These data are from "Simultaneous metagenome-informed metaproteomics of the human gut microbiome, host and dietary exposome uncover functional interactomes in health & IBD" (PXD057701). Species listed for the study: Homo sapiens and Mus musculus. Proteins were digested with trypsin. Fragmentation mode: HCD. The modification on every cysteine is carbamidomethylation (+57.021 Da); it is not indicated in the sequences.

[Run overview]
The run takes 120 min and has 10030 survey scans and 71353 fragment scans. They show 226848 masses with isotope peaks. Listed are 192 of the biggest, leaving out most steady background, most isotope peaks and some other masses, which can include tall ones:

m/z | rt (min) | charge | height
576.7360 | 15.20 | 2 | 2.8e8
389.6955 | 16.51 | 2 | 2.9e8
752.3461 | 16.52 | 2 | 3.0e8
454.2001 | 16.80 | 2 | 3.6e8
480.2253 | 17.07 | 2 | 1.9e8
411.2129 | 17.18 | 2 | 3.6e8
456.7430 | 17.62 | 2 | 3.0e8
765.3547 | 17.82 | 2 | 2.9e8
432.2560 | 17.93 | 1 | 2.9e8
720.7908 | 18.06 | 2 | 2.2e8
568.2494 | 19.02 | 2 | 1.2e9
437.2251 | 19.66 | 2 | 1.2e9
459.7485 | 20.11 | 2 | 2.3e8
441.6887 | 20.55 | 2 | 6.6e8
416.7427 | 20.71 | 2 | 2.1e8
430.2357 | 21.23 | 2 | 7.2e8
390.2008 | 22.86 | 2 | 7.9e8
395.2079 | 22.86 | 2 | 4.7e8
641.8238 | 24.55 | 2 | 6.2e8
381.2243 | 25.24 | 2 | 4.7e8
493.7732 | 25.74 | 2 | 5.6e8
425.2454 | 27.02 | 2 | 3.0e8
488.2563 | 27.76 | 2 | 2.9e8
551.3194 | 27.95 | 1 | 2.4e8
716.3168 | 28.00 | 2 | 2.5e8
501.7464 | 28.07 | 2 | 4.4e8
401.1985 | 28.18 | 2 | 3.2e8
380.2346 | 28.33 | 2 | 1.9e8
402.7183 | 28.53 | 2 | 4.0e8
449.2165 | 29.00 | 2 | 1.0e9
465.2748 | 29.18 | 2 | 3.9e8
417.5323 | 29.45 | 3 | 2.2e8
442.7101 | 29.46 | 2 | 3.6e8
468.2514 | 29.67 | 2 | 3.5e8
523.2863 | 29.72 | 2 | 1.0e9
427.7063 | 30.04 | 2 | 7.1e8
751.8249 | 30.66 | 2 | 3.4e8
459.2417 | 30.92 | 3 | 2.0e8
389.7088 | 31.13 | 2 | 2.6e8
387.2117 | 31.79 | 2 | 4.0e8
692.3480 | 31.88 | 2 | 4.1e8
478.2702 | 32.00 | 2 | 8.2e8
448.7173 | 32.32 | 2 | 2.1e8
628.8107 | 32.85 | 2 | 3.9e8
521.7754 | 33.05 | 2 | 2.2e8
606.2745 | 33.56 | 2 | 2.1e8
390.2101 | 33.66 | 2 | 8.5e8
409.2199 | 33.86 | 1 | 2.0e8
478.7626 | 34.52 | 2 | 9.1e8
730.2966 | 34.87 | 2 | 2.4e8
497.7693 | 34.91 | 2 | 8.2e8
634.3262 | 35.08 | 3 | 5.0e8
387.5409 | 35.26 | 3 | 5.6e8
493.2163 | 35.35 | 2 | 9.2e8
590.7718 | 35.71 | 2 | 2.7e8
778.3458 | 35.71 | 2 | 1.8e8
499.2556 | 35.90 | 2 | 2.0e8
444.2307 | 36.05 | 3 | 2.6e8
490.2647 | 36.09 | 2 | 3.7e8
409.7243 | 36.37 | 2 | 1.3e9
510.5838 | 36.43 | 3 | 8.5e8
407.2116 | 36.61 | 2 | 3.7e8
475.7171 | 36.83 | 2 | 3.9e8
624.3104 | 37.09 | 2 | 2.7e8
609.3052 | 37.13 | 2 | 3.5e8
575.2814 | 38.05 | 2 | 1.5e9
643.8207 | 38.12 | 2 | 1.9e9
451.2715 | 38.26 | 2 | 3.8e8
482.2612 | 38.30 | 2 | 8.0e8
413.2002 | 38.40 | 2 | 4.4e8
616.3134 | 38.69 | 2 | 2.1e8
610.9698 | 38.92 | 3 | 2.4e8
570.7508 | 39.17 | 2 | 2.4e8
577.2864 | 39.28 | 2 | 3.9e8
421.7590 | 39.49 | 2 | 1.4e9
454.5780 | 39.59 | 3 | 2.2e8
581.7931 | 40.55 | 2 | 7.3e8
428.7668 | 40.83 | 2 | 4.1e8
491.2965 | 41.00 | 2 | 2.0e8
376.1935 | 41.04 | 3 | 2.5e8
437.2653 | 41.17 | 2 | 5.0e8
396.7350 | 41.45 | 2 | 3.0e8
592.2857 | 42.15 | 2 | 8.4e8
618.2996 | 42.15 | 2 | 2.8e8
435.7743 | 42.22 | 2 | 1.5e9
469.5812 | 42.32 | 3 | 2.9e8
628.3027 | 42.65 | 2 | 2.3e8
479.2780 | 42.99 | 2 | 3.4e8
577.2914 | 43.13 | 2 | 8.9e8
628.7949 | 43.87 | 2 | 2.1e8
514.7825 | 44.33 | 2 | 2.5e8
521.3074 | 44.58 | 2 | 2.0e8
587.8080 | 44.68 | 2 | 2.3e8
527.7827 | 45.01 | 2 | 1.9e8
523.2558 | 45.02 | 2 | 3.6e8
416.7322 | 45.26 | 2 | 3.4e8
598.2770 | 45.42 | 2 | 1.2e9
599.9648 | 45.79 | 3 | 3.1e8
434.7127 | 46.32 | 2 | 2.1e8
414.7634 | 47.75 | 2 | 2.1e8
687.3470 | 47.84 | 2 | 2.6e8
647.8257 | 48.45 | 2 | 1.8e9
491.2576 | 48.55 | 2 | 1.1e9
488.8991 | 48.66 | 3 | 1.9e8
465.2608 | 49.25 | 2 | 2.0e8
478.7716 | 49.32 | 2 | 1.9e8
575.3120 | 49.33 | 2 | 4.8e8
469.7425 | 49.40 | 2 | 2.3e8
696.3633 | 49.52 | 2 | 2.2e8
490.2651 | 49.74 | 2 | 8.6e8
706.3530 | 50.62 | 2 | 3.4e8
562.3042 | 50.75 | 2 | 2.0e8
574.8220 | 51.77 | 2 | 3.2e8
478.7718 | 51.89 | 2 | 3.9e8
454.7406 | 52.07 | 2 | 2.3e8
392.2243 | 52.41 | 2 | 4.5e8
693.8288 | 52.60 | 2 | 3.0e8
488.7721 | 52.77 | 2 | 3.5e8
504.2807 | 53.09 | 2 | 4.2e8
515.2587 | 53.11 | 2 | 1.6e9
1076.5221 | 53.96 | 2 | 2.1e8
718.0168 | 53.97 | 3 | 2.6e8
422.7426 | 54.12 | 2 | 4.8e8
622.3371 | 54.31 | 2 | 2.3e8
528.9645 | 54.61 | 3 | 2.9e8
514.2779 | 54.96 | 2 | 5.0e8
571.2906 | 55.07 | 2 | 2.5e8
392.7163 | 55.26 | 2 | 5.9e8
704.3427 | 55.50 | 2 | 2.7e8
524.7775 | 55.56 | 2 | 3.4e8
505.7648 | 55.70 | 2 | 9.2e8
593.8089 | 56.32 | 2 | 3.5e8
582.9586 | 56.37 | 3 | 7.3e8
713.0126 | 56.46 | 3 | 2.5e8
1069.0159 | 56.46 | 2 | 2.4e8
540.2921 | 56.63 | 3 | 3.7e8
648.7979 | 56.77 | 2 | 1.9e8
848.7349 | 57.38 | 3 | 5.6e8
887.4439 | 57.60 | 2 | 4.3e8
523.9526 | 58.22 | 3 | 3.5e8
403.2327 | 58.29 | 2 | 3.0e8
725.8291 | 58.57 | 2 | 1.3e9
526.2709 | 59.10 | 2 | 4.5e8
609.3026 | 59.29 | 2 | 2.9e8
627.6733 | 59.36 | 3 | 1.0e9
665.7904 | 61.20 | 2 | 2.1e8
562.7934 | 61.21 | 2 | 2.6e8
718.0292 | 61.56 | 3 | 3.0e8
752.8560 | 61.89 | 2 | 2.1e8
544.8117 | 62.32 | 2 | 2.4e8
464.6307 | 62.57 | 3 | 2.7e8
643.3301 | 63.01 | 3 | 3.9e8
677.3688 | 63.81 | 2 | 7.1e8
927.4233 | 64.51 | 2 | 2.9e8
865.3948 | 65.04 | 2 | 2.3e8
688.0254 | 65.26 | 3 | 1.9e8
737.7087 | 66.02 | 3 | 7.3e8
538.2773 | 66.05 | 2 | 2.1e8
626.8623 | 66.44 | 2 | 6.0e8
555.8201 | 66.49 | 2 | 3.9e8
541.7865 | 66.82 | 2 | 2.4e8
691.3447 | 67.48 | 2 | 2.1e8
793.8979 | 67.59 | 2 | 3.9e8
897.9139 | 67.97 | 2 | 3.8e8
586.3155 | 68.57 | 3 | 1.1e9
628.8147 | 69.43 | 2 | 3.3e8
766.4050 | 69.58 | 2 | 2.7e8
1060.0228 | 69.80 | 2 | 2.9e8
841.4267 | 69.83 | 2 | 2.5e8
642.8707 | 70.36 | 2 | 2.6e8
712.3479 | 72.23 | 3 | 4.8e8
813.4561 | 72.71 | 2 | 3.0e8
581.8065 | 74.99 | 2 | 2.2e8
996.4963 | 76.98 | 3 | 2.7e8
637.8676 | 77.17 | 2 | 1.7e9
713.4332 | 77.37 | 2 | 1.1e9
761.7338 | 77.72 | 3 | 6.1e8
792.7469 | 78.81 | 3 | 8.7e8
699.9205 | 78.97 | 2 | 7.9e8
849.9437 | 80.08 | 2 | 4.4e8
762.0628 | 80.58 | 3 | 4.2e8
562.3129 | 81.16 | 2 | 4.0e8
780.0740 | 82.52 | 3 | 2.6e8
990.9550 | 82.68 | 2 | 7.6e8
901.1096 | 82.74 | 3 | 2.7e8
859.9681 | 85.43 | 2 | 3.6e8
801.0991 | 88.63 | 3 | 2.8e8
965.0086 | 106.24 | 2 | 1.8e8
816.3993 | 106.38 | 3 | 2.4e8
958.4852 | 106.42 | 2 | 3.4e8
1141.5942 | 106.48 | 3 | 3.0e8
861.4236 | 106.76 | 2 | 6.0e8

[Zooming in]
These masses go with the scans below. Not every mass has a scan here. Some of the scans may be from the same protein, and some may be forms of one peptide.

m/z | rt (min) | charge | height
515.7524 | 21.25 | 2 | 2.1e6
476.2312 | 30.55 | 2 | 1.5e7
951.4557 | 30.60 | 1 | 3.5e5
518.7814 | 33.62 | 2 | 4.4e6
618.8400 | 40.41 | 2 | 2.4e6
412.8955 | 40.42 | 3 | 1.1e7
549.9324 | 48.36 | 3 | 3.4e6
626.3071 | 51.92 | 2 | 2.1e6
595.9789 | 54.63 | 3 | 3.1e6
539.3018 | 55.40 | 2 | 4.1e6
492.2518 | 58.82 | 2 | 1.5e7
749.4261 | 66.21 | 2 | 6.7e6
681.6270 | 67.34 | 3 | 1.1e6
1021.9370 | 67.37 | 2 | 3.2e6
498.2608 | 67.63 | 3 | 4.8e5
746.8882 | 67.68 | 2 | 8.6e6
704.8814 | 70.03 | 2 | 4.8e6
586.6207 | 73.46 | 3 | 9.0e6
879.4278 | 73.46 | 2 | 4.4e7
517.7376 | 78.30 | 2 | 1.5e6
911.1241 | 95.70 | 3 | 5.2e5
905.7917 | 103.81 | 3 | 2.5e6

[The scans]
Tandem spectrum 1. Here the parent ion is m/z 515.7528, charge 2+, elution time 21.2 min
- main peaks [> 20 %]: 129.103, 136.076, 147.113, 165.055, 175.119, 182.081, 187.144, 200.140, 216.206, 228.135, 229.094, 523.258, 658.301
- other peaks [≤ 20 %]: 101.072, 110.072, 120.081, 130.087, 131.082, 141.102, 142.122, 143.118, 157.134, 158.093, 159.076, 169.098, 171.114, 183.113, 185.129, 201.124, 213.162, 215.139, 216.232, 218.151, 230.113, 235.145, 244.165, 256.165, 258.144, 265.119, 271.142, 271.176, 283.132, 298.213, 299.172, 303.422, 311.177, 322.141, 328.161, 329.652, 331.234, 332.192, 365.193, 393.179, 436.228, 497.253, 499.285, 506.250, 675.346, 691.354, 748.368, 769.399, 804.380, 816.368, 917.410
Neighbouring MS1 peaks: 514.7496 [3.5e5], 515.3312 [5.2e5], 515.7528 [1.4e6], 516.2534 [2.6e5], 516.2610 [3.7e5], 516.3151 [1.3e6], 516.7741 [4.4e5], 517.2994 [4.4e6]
Ion assignments: 182.08 = y1 | 283.13 = y2 | 228.14 = b2 | 365.19 = b3 | 436.23 = b4 | 523.26 = b5 | 691.35 = b7 | 748.37 = b8 | 265.12 = y2-18 | 322.14 = y3-18 | 393.18 = y4-18 | 200.14 = a2 | 230.11 = int(AGT) | 101.07 = imm. Q | 110.07 = imm. H | 136.08 = imm. Y
Top hit: VQHASPAGTY
How sure: 99%
Lower-ranked matches: none in contention

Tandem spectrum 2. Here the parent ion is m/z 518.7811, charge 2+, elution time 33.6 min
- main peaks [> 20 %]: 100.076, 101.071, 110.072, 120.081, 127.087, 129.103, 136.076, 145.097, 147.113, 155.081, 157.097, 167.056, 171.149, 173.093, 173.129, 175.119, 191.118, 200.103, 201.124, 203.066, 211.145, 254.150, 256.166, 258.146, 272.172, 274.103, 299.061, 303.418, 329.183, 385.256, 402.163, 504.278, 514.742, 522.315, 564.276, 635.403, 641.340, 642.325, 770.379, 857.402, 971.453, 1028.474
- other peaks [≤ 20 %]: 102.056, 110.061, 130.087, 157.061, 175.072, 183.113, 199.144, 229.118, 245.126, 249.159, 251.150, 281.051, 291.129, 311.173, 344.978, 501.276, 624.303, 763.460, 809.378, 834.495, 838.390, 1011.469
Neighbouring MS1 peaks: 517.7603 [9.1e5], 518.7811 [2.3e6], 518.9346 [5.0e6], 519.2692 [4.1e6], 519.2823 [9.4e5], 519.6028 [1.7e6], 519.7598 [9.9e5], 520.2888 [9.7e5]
Ion assignments: 175.12 = y1 | 272.17 = y2 | 385.26 = y3 | 522.32 = y4 | 635.40 = y5 | 763.46 = y6 | 834.50 = y7 | 203.07 = b2 | 274.10 = b3 | 402.16 = b4 | 175.07 = a2 | 101.07 = imm. Q | 110.07 = imm. H
Top hit: SDAQIHIPR
How sure: 99%
Lower-ranked matches: none in contention

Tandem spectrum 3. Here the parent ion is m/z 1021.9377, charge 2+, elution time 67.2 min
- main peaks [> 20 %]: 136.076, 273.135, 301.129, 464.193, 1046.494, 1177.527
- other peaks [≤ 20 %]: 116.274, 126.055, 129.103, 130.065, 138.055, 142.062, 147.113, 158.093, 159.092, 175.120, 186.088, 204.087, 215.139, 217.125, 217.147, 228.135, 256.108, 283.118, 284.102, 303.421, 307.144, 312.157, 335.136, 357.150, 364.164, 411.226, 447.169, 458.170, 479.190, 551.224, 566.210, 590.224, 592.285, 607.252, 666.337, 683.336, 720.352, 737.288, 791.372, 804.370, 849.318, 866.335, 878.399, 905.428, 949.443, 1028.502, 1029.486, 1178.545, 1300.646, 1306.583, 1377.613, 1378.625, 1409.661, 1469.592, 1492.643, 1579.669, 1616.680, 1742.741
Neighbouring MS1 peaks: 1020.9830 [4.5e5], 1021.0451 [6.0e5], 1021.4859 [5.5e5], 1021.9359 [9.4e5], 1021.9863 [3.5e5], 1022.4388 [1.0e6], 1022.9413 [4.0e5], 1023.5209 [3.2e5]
Ion assignments: 147.11 = y1 | 307.14 = y2 | 364.16 = y3 | 479.19 = y4 | 607.25 = y5 | 791.37 = y7 | 878.40 = y8 | 949.44 = y9 | 1046.49 = y10 | 1177.53 = y11 | 1306.58 = y12 | 1377.61 = y13 | 1492.64 = y14 | 1579.67 = y15 | 1742.74 = y16 | 301.13 = b2 | 464.19 = b3 | 551.22 = b4 | 737.29 = b6 | 866.34 = b7 | 129.10 = y1-18 | 590.22 = y5-17 | 283.12 = b2-18 | 284.10 = b2-17 | 447.17 = b3-17 | 273.14 = a2 | 136.08 = imm. Y | 159.09 = imm. W | 1378.63 = y13 isotope
Top hit: NWYSDAEMPASALQDGCK
How sure: 99%
Lower-ranked matches: none in contention

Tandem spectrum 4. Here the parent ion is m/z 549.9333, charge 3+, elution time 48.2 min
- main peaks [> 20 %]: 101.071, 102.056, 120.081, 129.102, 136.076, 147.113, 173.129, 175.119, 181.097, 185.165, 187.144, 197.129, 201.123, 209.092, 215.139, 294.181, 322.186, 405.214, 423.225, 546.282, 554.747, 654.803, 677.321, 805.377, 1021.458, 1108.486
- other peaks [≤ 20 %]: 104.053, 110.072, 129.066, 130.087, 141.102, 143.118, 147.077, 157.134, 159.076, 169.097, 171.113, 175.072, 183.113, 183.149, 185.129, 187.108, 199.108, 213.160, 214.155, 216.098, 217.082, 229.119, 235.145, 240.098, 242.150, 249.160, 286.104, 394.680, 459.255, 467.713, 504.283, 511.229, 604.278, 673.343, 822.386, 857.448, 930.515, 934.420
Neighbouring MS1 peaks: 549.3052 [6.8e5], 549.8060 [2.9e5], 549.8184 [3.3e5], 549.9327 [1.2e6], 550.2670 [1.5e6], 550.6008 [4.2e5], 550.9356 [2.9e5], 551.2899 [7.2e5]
Ion assignments: 175.12 = y1 | 322.19 = y2 | 546.28 = y4 | 677.32 = y5 | 805.38 = y6 | 934.42 = y7 | 467.71 = y7^2 | 1021.46 = y8 | 511.23 = y8^2 | 1108.49 = y9 | 554.75 = y9^2 | 604.28 = y10^2 | 654.80 = y11^2 | 394.68 = y6-17^2 | 209.09 = b2-18 | 423.23 = b4-18 | 102.06 = a1 | 199.11 = a2 | 147.08 = int(SS-28) | 169.10 = int(VS-18) | 173.13 = int(TV-28) | 175.07 = int(SS) | 183.11 = int(TV-18) | 187.11 = int(VS) | 187.14 = int(IT-28) | 197.13 = int(IT-18) | 201.12 = int(TV) | 215.14 = int(IT) | 217.08 = int(SE) | 101.07 = imm. Q | 104.05 = imm. M | 110.07 = imm. H | 120.08 = imm. F
Top hit: EPITVSSEQMSHFR
How sure: 99%
Lower-ranked matches: none in contention

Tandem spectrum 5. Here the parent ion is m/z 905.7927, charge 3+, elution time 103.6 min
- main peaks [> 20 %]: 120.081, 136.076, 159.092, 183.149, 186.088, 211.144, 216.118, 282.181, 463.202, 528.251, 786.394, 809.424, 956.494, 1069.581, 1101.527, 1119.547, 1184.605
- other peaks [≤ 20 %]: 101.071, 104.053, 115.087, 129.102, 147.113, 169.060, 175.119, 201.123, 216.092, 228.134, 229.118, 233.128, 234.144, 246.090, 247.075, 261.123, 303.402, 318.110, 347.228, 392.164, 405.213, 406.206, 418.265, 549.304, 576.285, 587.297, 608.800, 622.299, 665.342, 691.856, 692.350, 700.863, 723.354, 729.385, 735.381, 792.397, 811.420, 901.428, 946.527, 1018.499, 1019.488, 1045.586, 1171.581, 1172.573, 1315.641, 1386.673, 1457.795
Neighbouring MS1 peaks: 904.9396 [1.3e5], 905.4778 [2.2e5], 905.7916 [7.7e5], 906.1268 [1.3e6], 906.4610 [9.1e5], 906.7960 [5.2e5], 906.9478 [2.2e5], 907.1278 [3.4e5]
Ion assignments: 147.11 = y1 | 234.14 = y2 | 347.23 = y3 | 418.27 = y4 | 549.30 = y5 | 809.42 = y7 | 405.21 = y7^2 | 956.49 = y8 | 1069.58 = y9 | 1184.61 = y10 | 1315.64 = y11 | 1386.67 = y12 | 186.09 = b2 | 622.30 = b6 | 735.38 = b7 | 792.40 = b8 | 1018.50 = b10 | 1119.55 = b11 | 608.80 = b12^2 | 665.34 = b13^2 | 700.86 = b14^2 | 129.10 = y1-18 | 201.12 = y4-17^2 | 169.06 = b2-17 | 1101.53 = b11-18 | 691.86 = b14-18^2 | 692.35 = b14-17^2 | 183.15 = int(PL-28) | 211.14 = int(PL) | 229.12 = int(DL) | 233.13 = int(PY-28) | 247.08 = int(MD) | 261.12 = int(PY) | 282.18 = int(PLA) | 318.11 = int(AMD) | 392.16 = int(PYM) | 463.20 = int(PYMA) | 528.25 = int(PLAMD) | 576.29 = int(PYMAL) | 101.07 = imm. Q | 104.05 = imm. M | 120.08 = imm. F | 136.08 = imm. Y
Top hit: GQLEGHLGPETPLAMDLFPYMALSK
How sure: 99%
Lower-ranked matches: none in contention

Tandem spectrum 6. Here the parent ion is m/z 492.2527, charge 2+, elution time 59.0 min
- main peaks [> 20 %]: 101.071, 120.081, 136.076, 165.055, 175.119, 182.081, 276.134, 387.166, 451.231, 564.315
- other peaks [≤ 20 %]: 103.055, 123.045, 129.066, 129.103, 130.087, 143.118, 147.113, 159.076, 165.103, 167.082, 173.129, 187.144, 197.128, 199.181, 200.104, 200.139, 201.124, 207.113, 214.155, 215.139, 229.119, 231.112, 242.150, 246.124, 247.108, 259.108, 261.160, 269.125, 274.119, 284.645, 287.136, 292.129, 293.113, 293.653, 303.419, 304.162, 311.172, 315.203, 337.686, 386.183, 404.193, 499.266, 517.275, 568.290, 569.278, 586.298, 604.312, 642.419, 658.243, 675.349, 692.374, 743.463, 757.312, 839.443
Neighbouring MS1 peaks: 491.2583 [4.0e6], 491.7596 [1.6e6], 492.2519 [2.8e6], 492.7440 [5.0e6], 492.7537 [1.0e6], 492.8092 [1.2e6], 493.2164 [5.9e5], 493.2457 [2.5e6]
Ion assignments: 175.12 = y1 | 304.16 = y2 | 451.23 = y3 | 564.32 = y4 | 692.37 = y5 | 839.44 = y6 | 292.13 = b3 | 287.14 = y2-17 | 675.35 = y5-17 | 337.69 = y5-18^2 | 274.12 = b3-18 | 101.07 = imm. Q | 120.08 = imm. F
Top hit: GSFQIFER
How sure: 99%
Lower-ranked matches: none in contention

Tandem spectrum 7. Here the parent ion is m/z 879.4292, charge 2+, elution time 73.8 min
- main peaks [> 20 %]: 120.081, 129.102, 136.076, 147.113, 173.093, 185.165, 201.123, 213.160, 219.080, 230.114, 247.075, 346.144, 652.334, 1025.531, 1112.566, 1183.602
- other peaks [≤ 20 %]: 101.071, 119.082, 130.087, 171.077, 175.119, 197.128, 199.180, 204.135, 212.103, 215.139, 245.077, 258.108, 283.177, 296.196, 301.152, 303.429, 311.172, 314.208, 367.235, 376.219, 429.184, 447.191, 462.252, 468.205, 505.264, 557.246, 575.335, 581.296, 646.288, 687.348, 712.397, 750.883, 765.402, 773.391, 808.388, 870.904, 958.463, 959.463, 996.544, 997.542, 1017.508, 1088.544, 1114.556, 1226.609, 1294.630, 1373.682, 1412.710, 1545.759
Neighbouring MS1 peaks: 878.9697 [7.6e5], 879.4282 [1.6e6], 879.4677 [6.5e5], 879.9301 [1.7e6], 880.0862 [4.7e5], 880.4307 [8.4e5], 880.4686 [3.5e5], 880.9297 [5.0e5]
Ion assignments: 147.11 = y1 | 204.14 = y2 | 376.22 = y4 | 505.26 = y5 | 652.33 = y6 | 1025.53 = y9 | 1112.57 = y10 | 1183.60 = y11 | 1412.71 = y13 | 247.08 = b2 | 346.14 = b3 | 447.19 = b4 | 646.29 = b6 | 129.10 = y1-18 | 130.09 = y1-17 | 1294.63 = y12-17 | 429.18 = b4-18 | 219.08 = a2 | 870.90 = parent-17^2 | 173.09 = int(AT) | 201.12 = int(VT) | 212.10 = int(TQ-18) | 230.11 = int(TQ) | 301.15 = int(TQA) | 101.07 = imm. Q | 120.08 = imm. F | 136.08 = imm. Y
Top hit: DMVTQASPYLFEATGK
How sure: 99%
Lower-ranked matches: none in contention

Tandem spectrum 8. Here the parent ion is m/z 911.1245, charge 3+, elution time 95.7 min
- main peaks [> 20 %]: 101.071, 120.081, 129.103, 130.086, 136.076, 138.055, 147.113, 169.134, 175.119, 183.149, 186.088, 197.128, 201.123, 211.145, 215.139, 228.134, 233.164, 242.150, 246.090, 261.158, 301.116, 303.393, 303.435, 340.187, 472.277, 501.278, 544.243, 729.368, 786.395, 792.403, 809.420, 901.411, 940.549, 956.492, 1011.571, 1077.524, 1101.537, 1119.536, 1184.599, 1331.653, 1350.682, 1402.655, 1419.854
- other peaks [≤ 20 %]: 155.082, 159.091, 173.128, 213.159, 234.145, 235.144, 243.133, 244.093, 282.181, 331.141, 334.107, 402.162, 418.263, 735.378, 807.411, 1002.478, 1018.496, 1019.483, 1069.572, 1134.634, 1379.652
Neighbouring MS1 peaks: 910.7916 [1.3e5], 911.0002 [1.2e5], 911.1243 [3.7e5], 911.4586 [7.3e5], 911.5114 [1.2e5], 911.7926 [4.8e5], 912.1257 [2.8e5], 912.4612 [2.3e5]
Compared with scan 5, this peptide measures about 16.00 Da heavier. The peaks in common include scan 5's b11, y1, y2, y4, y7, y8, y9 and y10. Shifted by that mass: that scan's y11 to 1331.65, y12 to 1402.66.
Ion assignments: 147.11 = y1 | 234.15 = y2 | 418.26 = y4 | 809.42 = y7 | 956.49 = y8 | 1069.57 = y9 | 1184.60 = y10 | 1331.65 = y11 | 1402.66 = y12 | 186.09 = b2 | 735.38 = b7 | 792.40 = b8 | 1018.50 = b10 | 1119.54 = b11 | 129.10 = y1-18 | 130.09 = y1-17 | 201.12 = y4-17^2 | 1101.54 = b11-18 | 282.18 = int(PLA) | 334.11 = int(AM(ox)D) | 544.24 = int(PLAM(ox)D) | 101.07 = imm. Q | 120.08 = imm. F | 136.08 = imm. Y
Top hit: GQLEGHLGPETPLAM(ox)DLFPYMALSK
How sure: 99%
Lower-ranked matches: none in contention

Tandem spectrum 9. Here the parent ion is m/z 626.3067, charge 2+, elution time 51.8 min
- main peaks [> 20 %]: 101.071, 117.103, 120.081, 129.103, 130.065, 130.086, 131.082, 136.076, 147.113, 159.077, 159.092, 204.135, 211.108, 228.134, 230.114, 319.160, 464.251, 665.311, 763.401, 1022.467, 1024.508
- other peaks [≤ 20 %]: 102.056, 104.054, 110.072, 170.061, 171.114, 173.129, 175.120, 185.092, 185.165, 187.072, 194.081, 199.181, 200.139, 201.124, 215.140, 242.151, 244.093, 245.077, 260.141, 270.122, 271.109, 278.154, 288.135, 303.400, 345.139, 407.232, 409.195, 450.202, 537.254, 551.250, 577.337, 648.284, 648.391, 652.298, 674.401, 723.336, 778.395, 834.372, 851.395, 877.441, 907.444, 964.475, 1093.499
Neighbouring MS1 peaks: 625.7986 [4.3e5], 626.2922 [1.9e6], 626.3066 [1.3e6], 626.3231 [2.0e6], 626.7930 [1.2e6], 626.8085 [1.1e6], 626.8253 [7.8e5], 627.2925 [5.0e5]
Ion assignments: 147.11 = y1 | 204.14 = y2 | 319.16 = y3 | 450.20 = y4 | 551.25 = y5 | 652.30 = y6 | 723.34 = y7 | 851.40 = y8 | 964.48 = y9 | 288.14 = b2 | 129.10 = y1-18 | 130.09 = y1-17 | 834.37 = y8-17 | 270.12 = b2-18 | 260.14 = a2 | 101.07 = imm. Q | 104.05 = imm. M | 159.09 = imm. W
Top hit: WTLQATTMN(deam)GK
How sure: 99%
Lower-ranked matches: none in contention

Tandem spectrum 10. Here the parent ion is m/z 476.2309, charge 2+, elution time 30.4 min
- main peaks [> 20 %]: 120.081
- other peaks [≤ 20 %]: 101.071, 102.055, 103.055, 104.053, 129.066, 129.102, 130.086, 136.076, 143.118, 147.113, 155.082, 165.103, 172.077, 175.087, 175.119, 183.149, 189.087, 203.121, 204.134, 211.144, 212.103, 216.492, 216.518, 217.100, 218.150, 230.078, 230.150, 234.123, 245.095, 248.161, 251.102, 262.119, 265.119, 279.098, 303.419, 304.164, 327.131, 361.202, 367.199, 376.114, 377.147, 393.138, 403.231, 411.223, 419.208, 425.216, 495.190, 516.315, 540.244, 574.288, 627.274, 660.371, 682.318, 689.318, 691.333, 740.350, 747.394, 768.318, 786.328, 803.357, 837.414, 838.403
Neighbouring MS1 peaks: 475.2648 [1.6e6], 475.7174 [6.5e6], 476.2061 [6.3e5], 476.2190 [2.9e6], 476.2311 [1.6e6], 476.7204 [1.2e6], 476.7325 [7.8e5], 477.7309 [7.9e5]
Ion assignments: 175.12 = y1 | 425.22 = y3 | 540.24 = y4 | 627.27 = y5 | 740.35 = y6 | 837.41 = y7 | 419.21 = y7^2 | 212.10 = b3 | 136.08 = imm. Y
Top hit: GGPLSDSYR
How sure: 90%
Lower-ranked matches: none in contention

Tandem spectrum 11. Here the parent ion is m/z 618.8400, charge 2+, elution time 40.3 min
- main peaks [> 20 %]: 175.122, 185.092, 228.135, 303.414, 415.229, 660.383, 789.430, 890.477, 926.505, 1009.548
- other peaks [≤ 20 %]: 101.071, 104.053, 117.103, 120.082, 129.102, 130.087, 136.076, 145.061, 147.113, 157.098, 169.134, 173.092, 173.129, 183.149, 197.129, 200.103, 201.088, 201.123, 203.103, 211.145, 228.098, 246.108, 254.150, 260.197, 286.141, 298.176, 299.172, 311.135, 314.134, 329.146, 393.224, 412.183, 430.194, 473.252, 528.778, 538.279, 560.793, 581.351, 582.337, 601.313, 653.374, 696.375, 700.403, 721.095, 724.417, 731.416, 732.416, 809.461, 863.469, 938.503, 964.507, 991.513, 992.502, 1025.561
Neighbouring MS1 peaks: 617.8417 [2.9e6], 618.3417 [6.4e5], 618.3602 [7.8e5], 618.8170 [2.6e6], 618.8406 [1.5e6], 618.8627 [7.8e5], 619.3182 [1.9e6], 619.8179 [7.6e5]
Ion assignments: 175.12 = y1 | 581.35 = y5 | 696.38 = y6 | 809.46 = y7 | 938.50 = y8 | 1009.55 = y9 | 228.14 = b2 | 299.17 = b3 | 992.50 = y9-17 | 560.79 = y10-17^2 | 101.07 = imm. Q
Top hit: VQAEIDHVIGR
How sure: 99%
Lower-ranked matches: none in contention

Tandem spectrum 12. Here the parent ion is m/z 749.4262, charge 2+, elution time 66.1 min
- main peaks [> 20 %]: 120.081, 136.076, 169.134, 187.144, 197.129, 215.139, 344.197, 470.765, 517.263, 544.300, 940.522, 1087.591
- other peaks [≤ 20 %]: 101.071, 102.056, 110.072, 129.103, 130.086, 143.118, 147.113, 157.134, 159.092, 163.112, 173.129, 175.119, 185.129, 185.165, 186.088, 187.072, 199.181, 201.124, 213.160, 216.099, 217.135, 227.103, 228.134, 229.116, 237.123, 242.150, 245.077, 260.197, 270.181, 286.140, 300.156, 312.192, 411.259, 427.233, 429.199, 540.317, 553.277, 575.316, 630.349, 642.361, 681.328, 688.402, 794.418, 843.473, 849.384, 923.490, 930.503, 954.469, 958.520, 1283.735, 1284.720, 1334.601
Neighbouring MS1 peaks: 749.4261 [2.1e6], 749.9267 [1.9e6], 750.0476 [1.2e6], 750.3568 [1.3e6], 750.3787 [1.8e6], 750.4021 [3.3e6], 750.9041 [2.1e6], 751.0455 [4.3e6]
Ion assignments: 147.11 = y1 | 260.20 = y2 | 843.47 = y8 | 940.52 = y9 | 470.77 = y9^2 | 1087.59 = y10 | 544.30 = y10^2 | 642.36 = y12^2 | 215.14 = b2 | 312.19 = b3 | 411.26 = b4 | 129.10 = y1-18 | 130.09 = y1-17 | 923.49 = y9-17 | 197.13 = b2-18 | 540.32 = b5-18 | 187.14 = a2 | 228.13 = int(QV) | 242.15 = int(QI) | 344.20 = int(PVF) | 553.28 = int(PGGNQV) | 101.07 = imm. Q | 120.08 = imm. F
Top hit: TLPVFPGGNQVQIK
How sure: 99%
Lower-ranked matches: none in contention

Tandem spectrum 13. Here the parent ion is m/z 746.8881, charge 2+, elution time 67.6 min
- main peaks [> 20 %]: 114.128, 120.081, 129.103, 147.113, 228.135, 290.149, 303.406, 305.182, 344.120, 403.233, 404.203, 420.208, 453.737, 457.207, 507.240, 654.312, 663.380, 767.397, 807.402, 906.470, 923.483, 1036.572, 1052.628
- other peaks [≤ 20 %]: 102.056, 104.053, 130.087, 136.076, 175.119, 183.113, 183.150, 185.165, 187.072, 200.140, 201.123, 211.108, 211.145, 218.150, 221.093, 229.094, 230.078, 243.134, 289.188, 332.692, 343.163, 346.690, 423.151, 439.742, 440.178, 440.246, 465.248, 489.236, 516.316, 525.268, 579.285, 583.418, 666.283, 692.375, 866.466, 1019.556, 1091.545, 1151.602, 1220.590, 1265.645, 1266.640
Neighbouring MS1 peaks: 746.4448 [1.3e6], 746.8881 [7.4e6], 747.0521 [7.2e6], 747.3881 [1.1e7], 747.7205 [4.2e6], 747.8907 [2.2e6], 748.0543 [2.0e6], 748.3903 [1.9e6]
Ion assignments: 147.11 = y1 | 305.18 = y3 | 420.21 = y4 | 507.24 = y5 | 654.31 = y6 | 767.40 = y7 | 866.47 = y8 | 923.48 = y9 | 1036.57 = y10 | 1151.60 = y11 | 1265.65 = y12 | 228.14 = b2 | 457.21 = b4 | 129.10 = y1-18 | 130.09 = y1-17 | 489.24 = y5-18 | 906.47 = y9-17 | 453.74 = y9-17^2 | 1019.56 = y10-17 | 211.11 = b2-17 | 440.18 = b4-17 | 200.14 = a2 | 229.09 = int(NN) | 230.08 = int(ND) | 343.16 = int(NDL) | 344.12 = int(NND) | 120.08 = imm. F | 1266.64 = y12 isotope
Top hit: INNDLGVIFSN(deam)GTK
How sure: 99%
Lower-ranked matches: none in contention

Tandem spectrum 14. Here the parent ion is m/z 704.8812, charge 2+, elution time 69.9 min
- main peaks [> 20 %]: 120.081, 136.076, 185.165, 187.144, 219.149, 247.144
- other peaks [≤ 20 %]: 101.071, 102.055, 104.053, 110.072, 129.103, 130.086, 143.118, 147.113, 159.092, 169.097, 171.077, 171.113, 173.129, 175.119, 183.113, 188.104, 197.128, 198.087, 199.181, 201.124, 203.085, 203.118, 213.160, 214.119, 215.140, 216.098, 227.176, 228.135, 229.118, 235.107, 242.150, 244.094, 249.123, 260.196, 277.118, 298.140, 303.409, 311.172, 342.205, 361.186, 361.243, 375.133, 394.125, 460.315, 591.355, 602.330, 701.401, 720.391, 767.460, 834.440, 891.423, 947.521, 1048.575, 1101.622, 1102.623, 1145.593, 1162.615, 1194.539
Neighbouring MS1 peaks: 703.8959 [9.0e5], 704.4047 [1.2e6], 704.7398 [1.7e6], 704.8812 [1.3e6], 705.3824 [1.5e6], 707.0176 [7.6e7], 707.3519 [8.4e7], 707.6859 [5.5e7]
Ion assignments: 147.11 = y1 | 260.20 = y2 | 361.24 = y3 | 460.32 = y4 | 591.36 = y5 | 720.39 = y6 | 834.44 = y7 | 947.52 = y8 | 1048.58 = y9 | 1162.62 = y10 | 247.14 = b2 | 361.19 = b3 | 129.10 = y1-18 | 130.09 = y1-17 | 1145.59 = y10-17 | 219.15 = a2 | 173.13 = int(VT-28) | 183.11 = int(VT-18) | 187.14 = int(TL-28) | 188.10 = int(NT-28) | 197.13 = int(TL-18) | 198.09 = int(NT-18) | 201.12 = int(VT) | 214.12 = int(VN) | 215.14 = int(TL) | 216.10 = int(NT) | 228.14 = int(LN) | 244.09 = int(NE) | 375.13 = int(NEM) | 102.06 = imm. E | 104.05 = imm. M | 120.08 = imm. F
Top hit: FVNTLNEMVTIK
How sure: 99%
Lower-ranked matches: none in contention

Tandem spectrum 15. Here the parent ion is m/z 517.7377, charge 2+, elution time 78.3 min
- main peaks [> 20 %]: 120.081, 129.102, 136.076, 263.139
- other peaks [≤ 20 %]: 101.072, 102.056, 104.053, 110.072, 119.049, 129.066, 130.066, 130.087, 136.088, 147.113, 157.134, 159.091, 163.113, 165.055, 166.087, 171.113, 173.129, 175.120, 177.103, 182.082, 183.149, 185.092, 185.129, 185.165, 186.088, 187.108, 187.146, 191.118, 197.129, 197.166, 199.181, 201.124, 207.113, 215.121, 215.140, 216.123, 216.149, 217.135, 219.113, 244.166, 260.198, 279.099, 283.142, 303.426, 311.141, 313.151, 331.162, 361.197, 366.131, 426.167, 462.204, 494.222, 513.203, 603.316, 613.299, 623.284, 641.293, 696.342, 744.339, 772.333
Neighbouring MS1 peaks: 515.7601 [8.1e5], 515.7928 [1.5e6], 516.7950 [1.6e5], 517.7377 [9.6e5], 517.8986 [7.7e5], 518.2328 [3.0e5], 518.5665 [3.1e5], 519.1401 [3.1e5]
Ion assignments: 166.09 = y1 | 263.14 = y2 | 331.16 = b3 | 494.22 = b4 | 641.29 = b5 | 772.33 = b6 | 313.15 = b3-18 | 623.28 = b5-18 | 613.30 = a5 | 744.34 = a6 | 279.10 = int(DY) | 283.14 = int(YF-28) | 311.14 = int(YF) | 366.13 = int(SDY) | 426.17 = int(DYF) | 104.05 = imm. M | 120.08 = imm. F | 136.08 = imm. Y
Top hit: KSDYFMPF
How sure: 95%
Lower-ranked matches: none in contention

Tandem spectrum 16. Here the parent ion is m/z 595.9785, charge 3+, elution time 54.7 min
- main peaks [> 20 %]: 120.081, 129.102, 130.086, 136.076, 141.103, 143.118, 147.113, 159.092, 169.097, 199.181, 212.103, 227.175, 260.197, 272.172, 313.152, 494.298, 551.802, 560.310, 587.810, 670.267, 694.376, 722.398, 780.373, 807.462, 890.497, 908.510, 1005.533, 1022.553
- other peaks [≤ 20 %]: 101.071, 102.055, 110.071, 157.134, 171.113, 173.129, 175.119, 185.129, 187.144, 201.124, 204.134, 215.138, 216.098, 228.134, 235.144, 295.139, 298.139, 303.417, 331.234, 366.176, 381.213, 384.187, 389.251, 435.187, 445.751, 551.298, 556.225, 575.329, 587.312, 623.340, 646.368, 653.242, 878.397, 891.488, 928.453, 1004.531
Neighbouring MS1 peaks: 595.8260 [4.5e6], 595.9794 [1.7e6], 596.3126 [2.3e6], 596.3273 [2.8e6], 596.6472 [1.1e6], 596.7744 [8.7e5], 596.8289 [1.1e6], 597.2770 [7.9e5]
Ion assignments: 147.11 = y1 | 389.25 = y3 | 575.33 = y4 | 722.40 = y5 | 890.50 = y7 | 445.75 = y7^2 | 1004.53 = y8 | 780.37 = y13^2 | 227.18 = b2 | 129.10 = y1-18 | 130.09 = y1-17 | 199.18 = a2 | 298.14 = int(PAE) | 556.23 = int(PAEEE) | 670.27 = int(PAEEEN) | 102.06 = imm. E | 120.08 = imm. F | 159.09 = imm. W | 1005.53 = y8 isotope
Top hit: IIPAEEENPAFWNKK
How sure: 99%
Lower-ranked matches: none in contention

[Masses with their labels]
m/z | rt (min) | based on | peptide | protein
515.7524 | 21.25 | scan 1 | VQHASPAGTY | Alpi (or a close relative)
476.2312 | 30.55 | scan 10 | GGPLSDSYR | Ca2
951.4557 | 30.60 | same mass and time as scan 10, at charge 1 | GGPLSDSYR | Ca2
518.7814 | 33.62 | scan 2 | SDAQIHIPR | Serpina1d
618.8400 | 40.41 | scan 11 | VQAEIDHVIGR | Cyp2c55
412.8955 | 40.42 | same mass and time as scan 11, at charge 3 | VQAEIDHVIGR | Cyp2c55
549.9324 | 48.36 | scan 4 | EPITVSSEQMSHFR | Ca2
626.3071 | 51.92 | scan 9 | WTLQATTMN(deam)GK | Slc15a1
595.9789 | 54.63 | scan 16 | IIPAEEENPAFWNKK | Alpi
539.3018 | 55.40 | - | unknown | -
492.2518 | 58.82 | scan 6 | GSFQIFER | Cyp2c55
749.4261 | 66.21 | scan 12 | TLPVFPGGNQVQIK | Slc15a1
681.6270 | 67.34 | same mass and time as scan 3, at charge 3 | NWYSDAEMPASALQDGCK | Alpi
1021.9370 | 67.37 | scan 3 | NWYSDAEMPASALQDGCK | Alpi
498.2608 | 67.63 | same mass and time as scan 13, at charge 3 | INNDLGVIFSN(deam)GTK | Cyp2c55
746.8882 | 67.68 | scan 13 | INNDLGVIFSN(deam)GTK | Cyp2c55
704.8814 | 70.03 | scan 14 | FVNTLNEMVTIK | Slc15a1
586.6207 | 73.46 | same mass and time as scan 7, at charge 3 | DMVTQASPYLFEATGK | Clca1
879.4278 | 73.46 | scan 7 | DMVTQASPYLFEATGK | Clca1
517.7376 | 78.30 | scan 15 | KSDYFMPF | Cyp2c55 (or a close relative)
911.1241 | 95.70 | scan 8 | GQLEGHLGPETPLAM(ox)DLFPYMALSK | Alpi
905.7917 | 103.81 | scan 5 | GQLEGHLGPETPLAMDLFPYMALSK | Alpi

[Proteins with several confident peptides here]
- Scans 1, 3, 5, 8 and 16: 4 peptides of Alkaline phosphatase (Alpi, F8VPQ6, Mus musculus). These scans cover residues 21-35, 77-101, 171-180 and 187-204 of its 554 residues. 1 of the peptides could also come from a close relative.
- Scans 4 and 10: 2 peptides of Carbonic anhydrase 2 (Ca2, P00920, Mus musculus). These scans cover residues 81-89 and 213-226 of its 260 residues.
- Scans 6, 11, 13 and 15: 4 peptides of Cytochrome P450 2C55 (Cyp2c55, Q9D816, Mus musculus). These scans cover residues 98-119, 323-333 and 421-428 of its 490 residues. 1 of the peptides could also come from a close relative.
- Scans 9, 12 and 14: 3 peptides of Solute carrier family 15 member 1 (Slc15a1, Q9JIP7, Mus musculus). These scans cover residues 304-314, 385-398 and 491-502 of its 709 residues.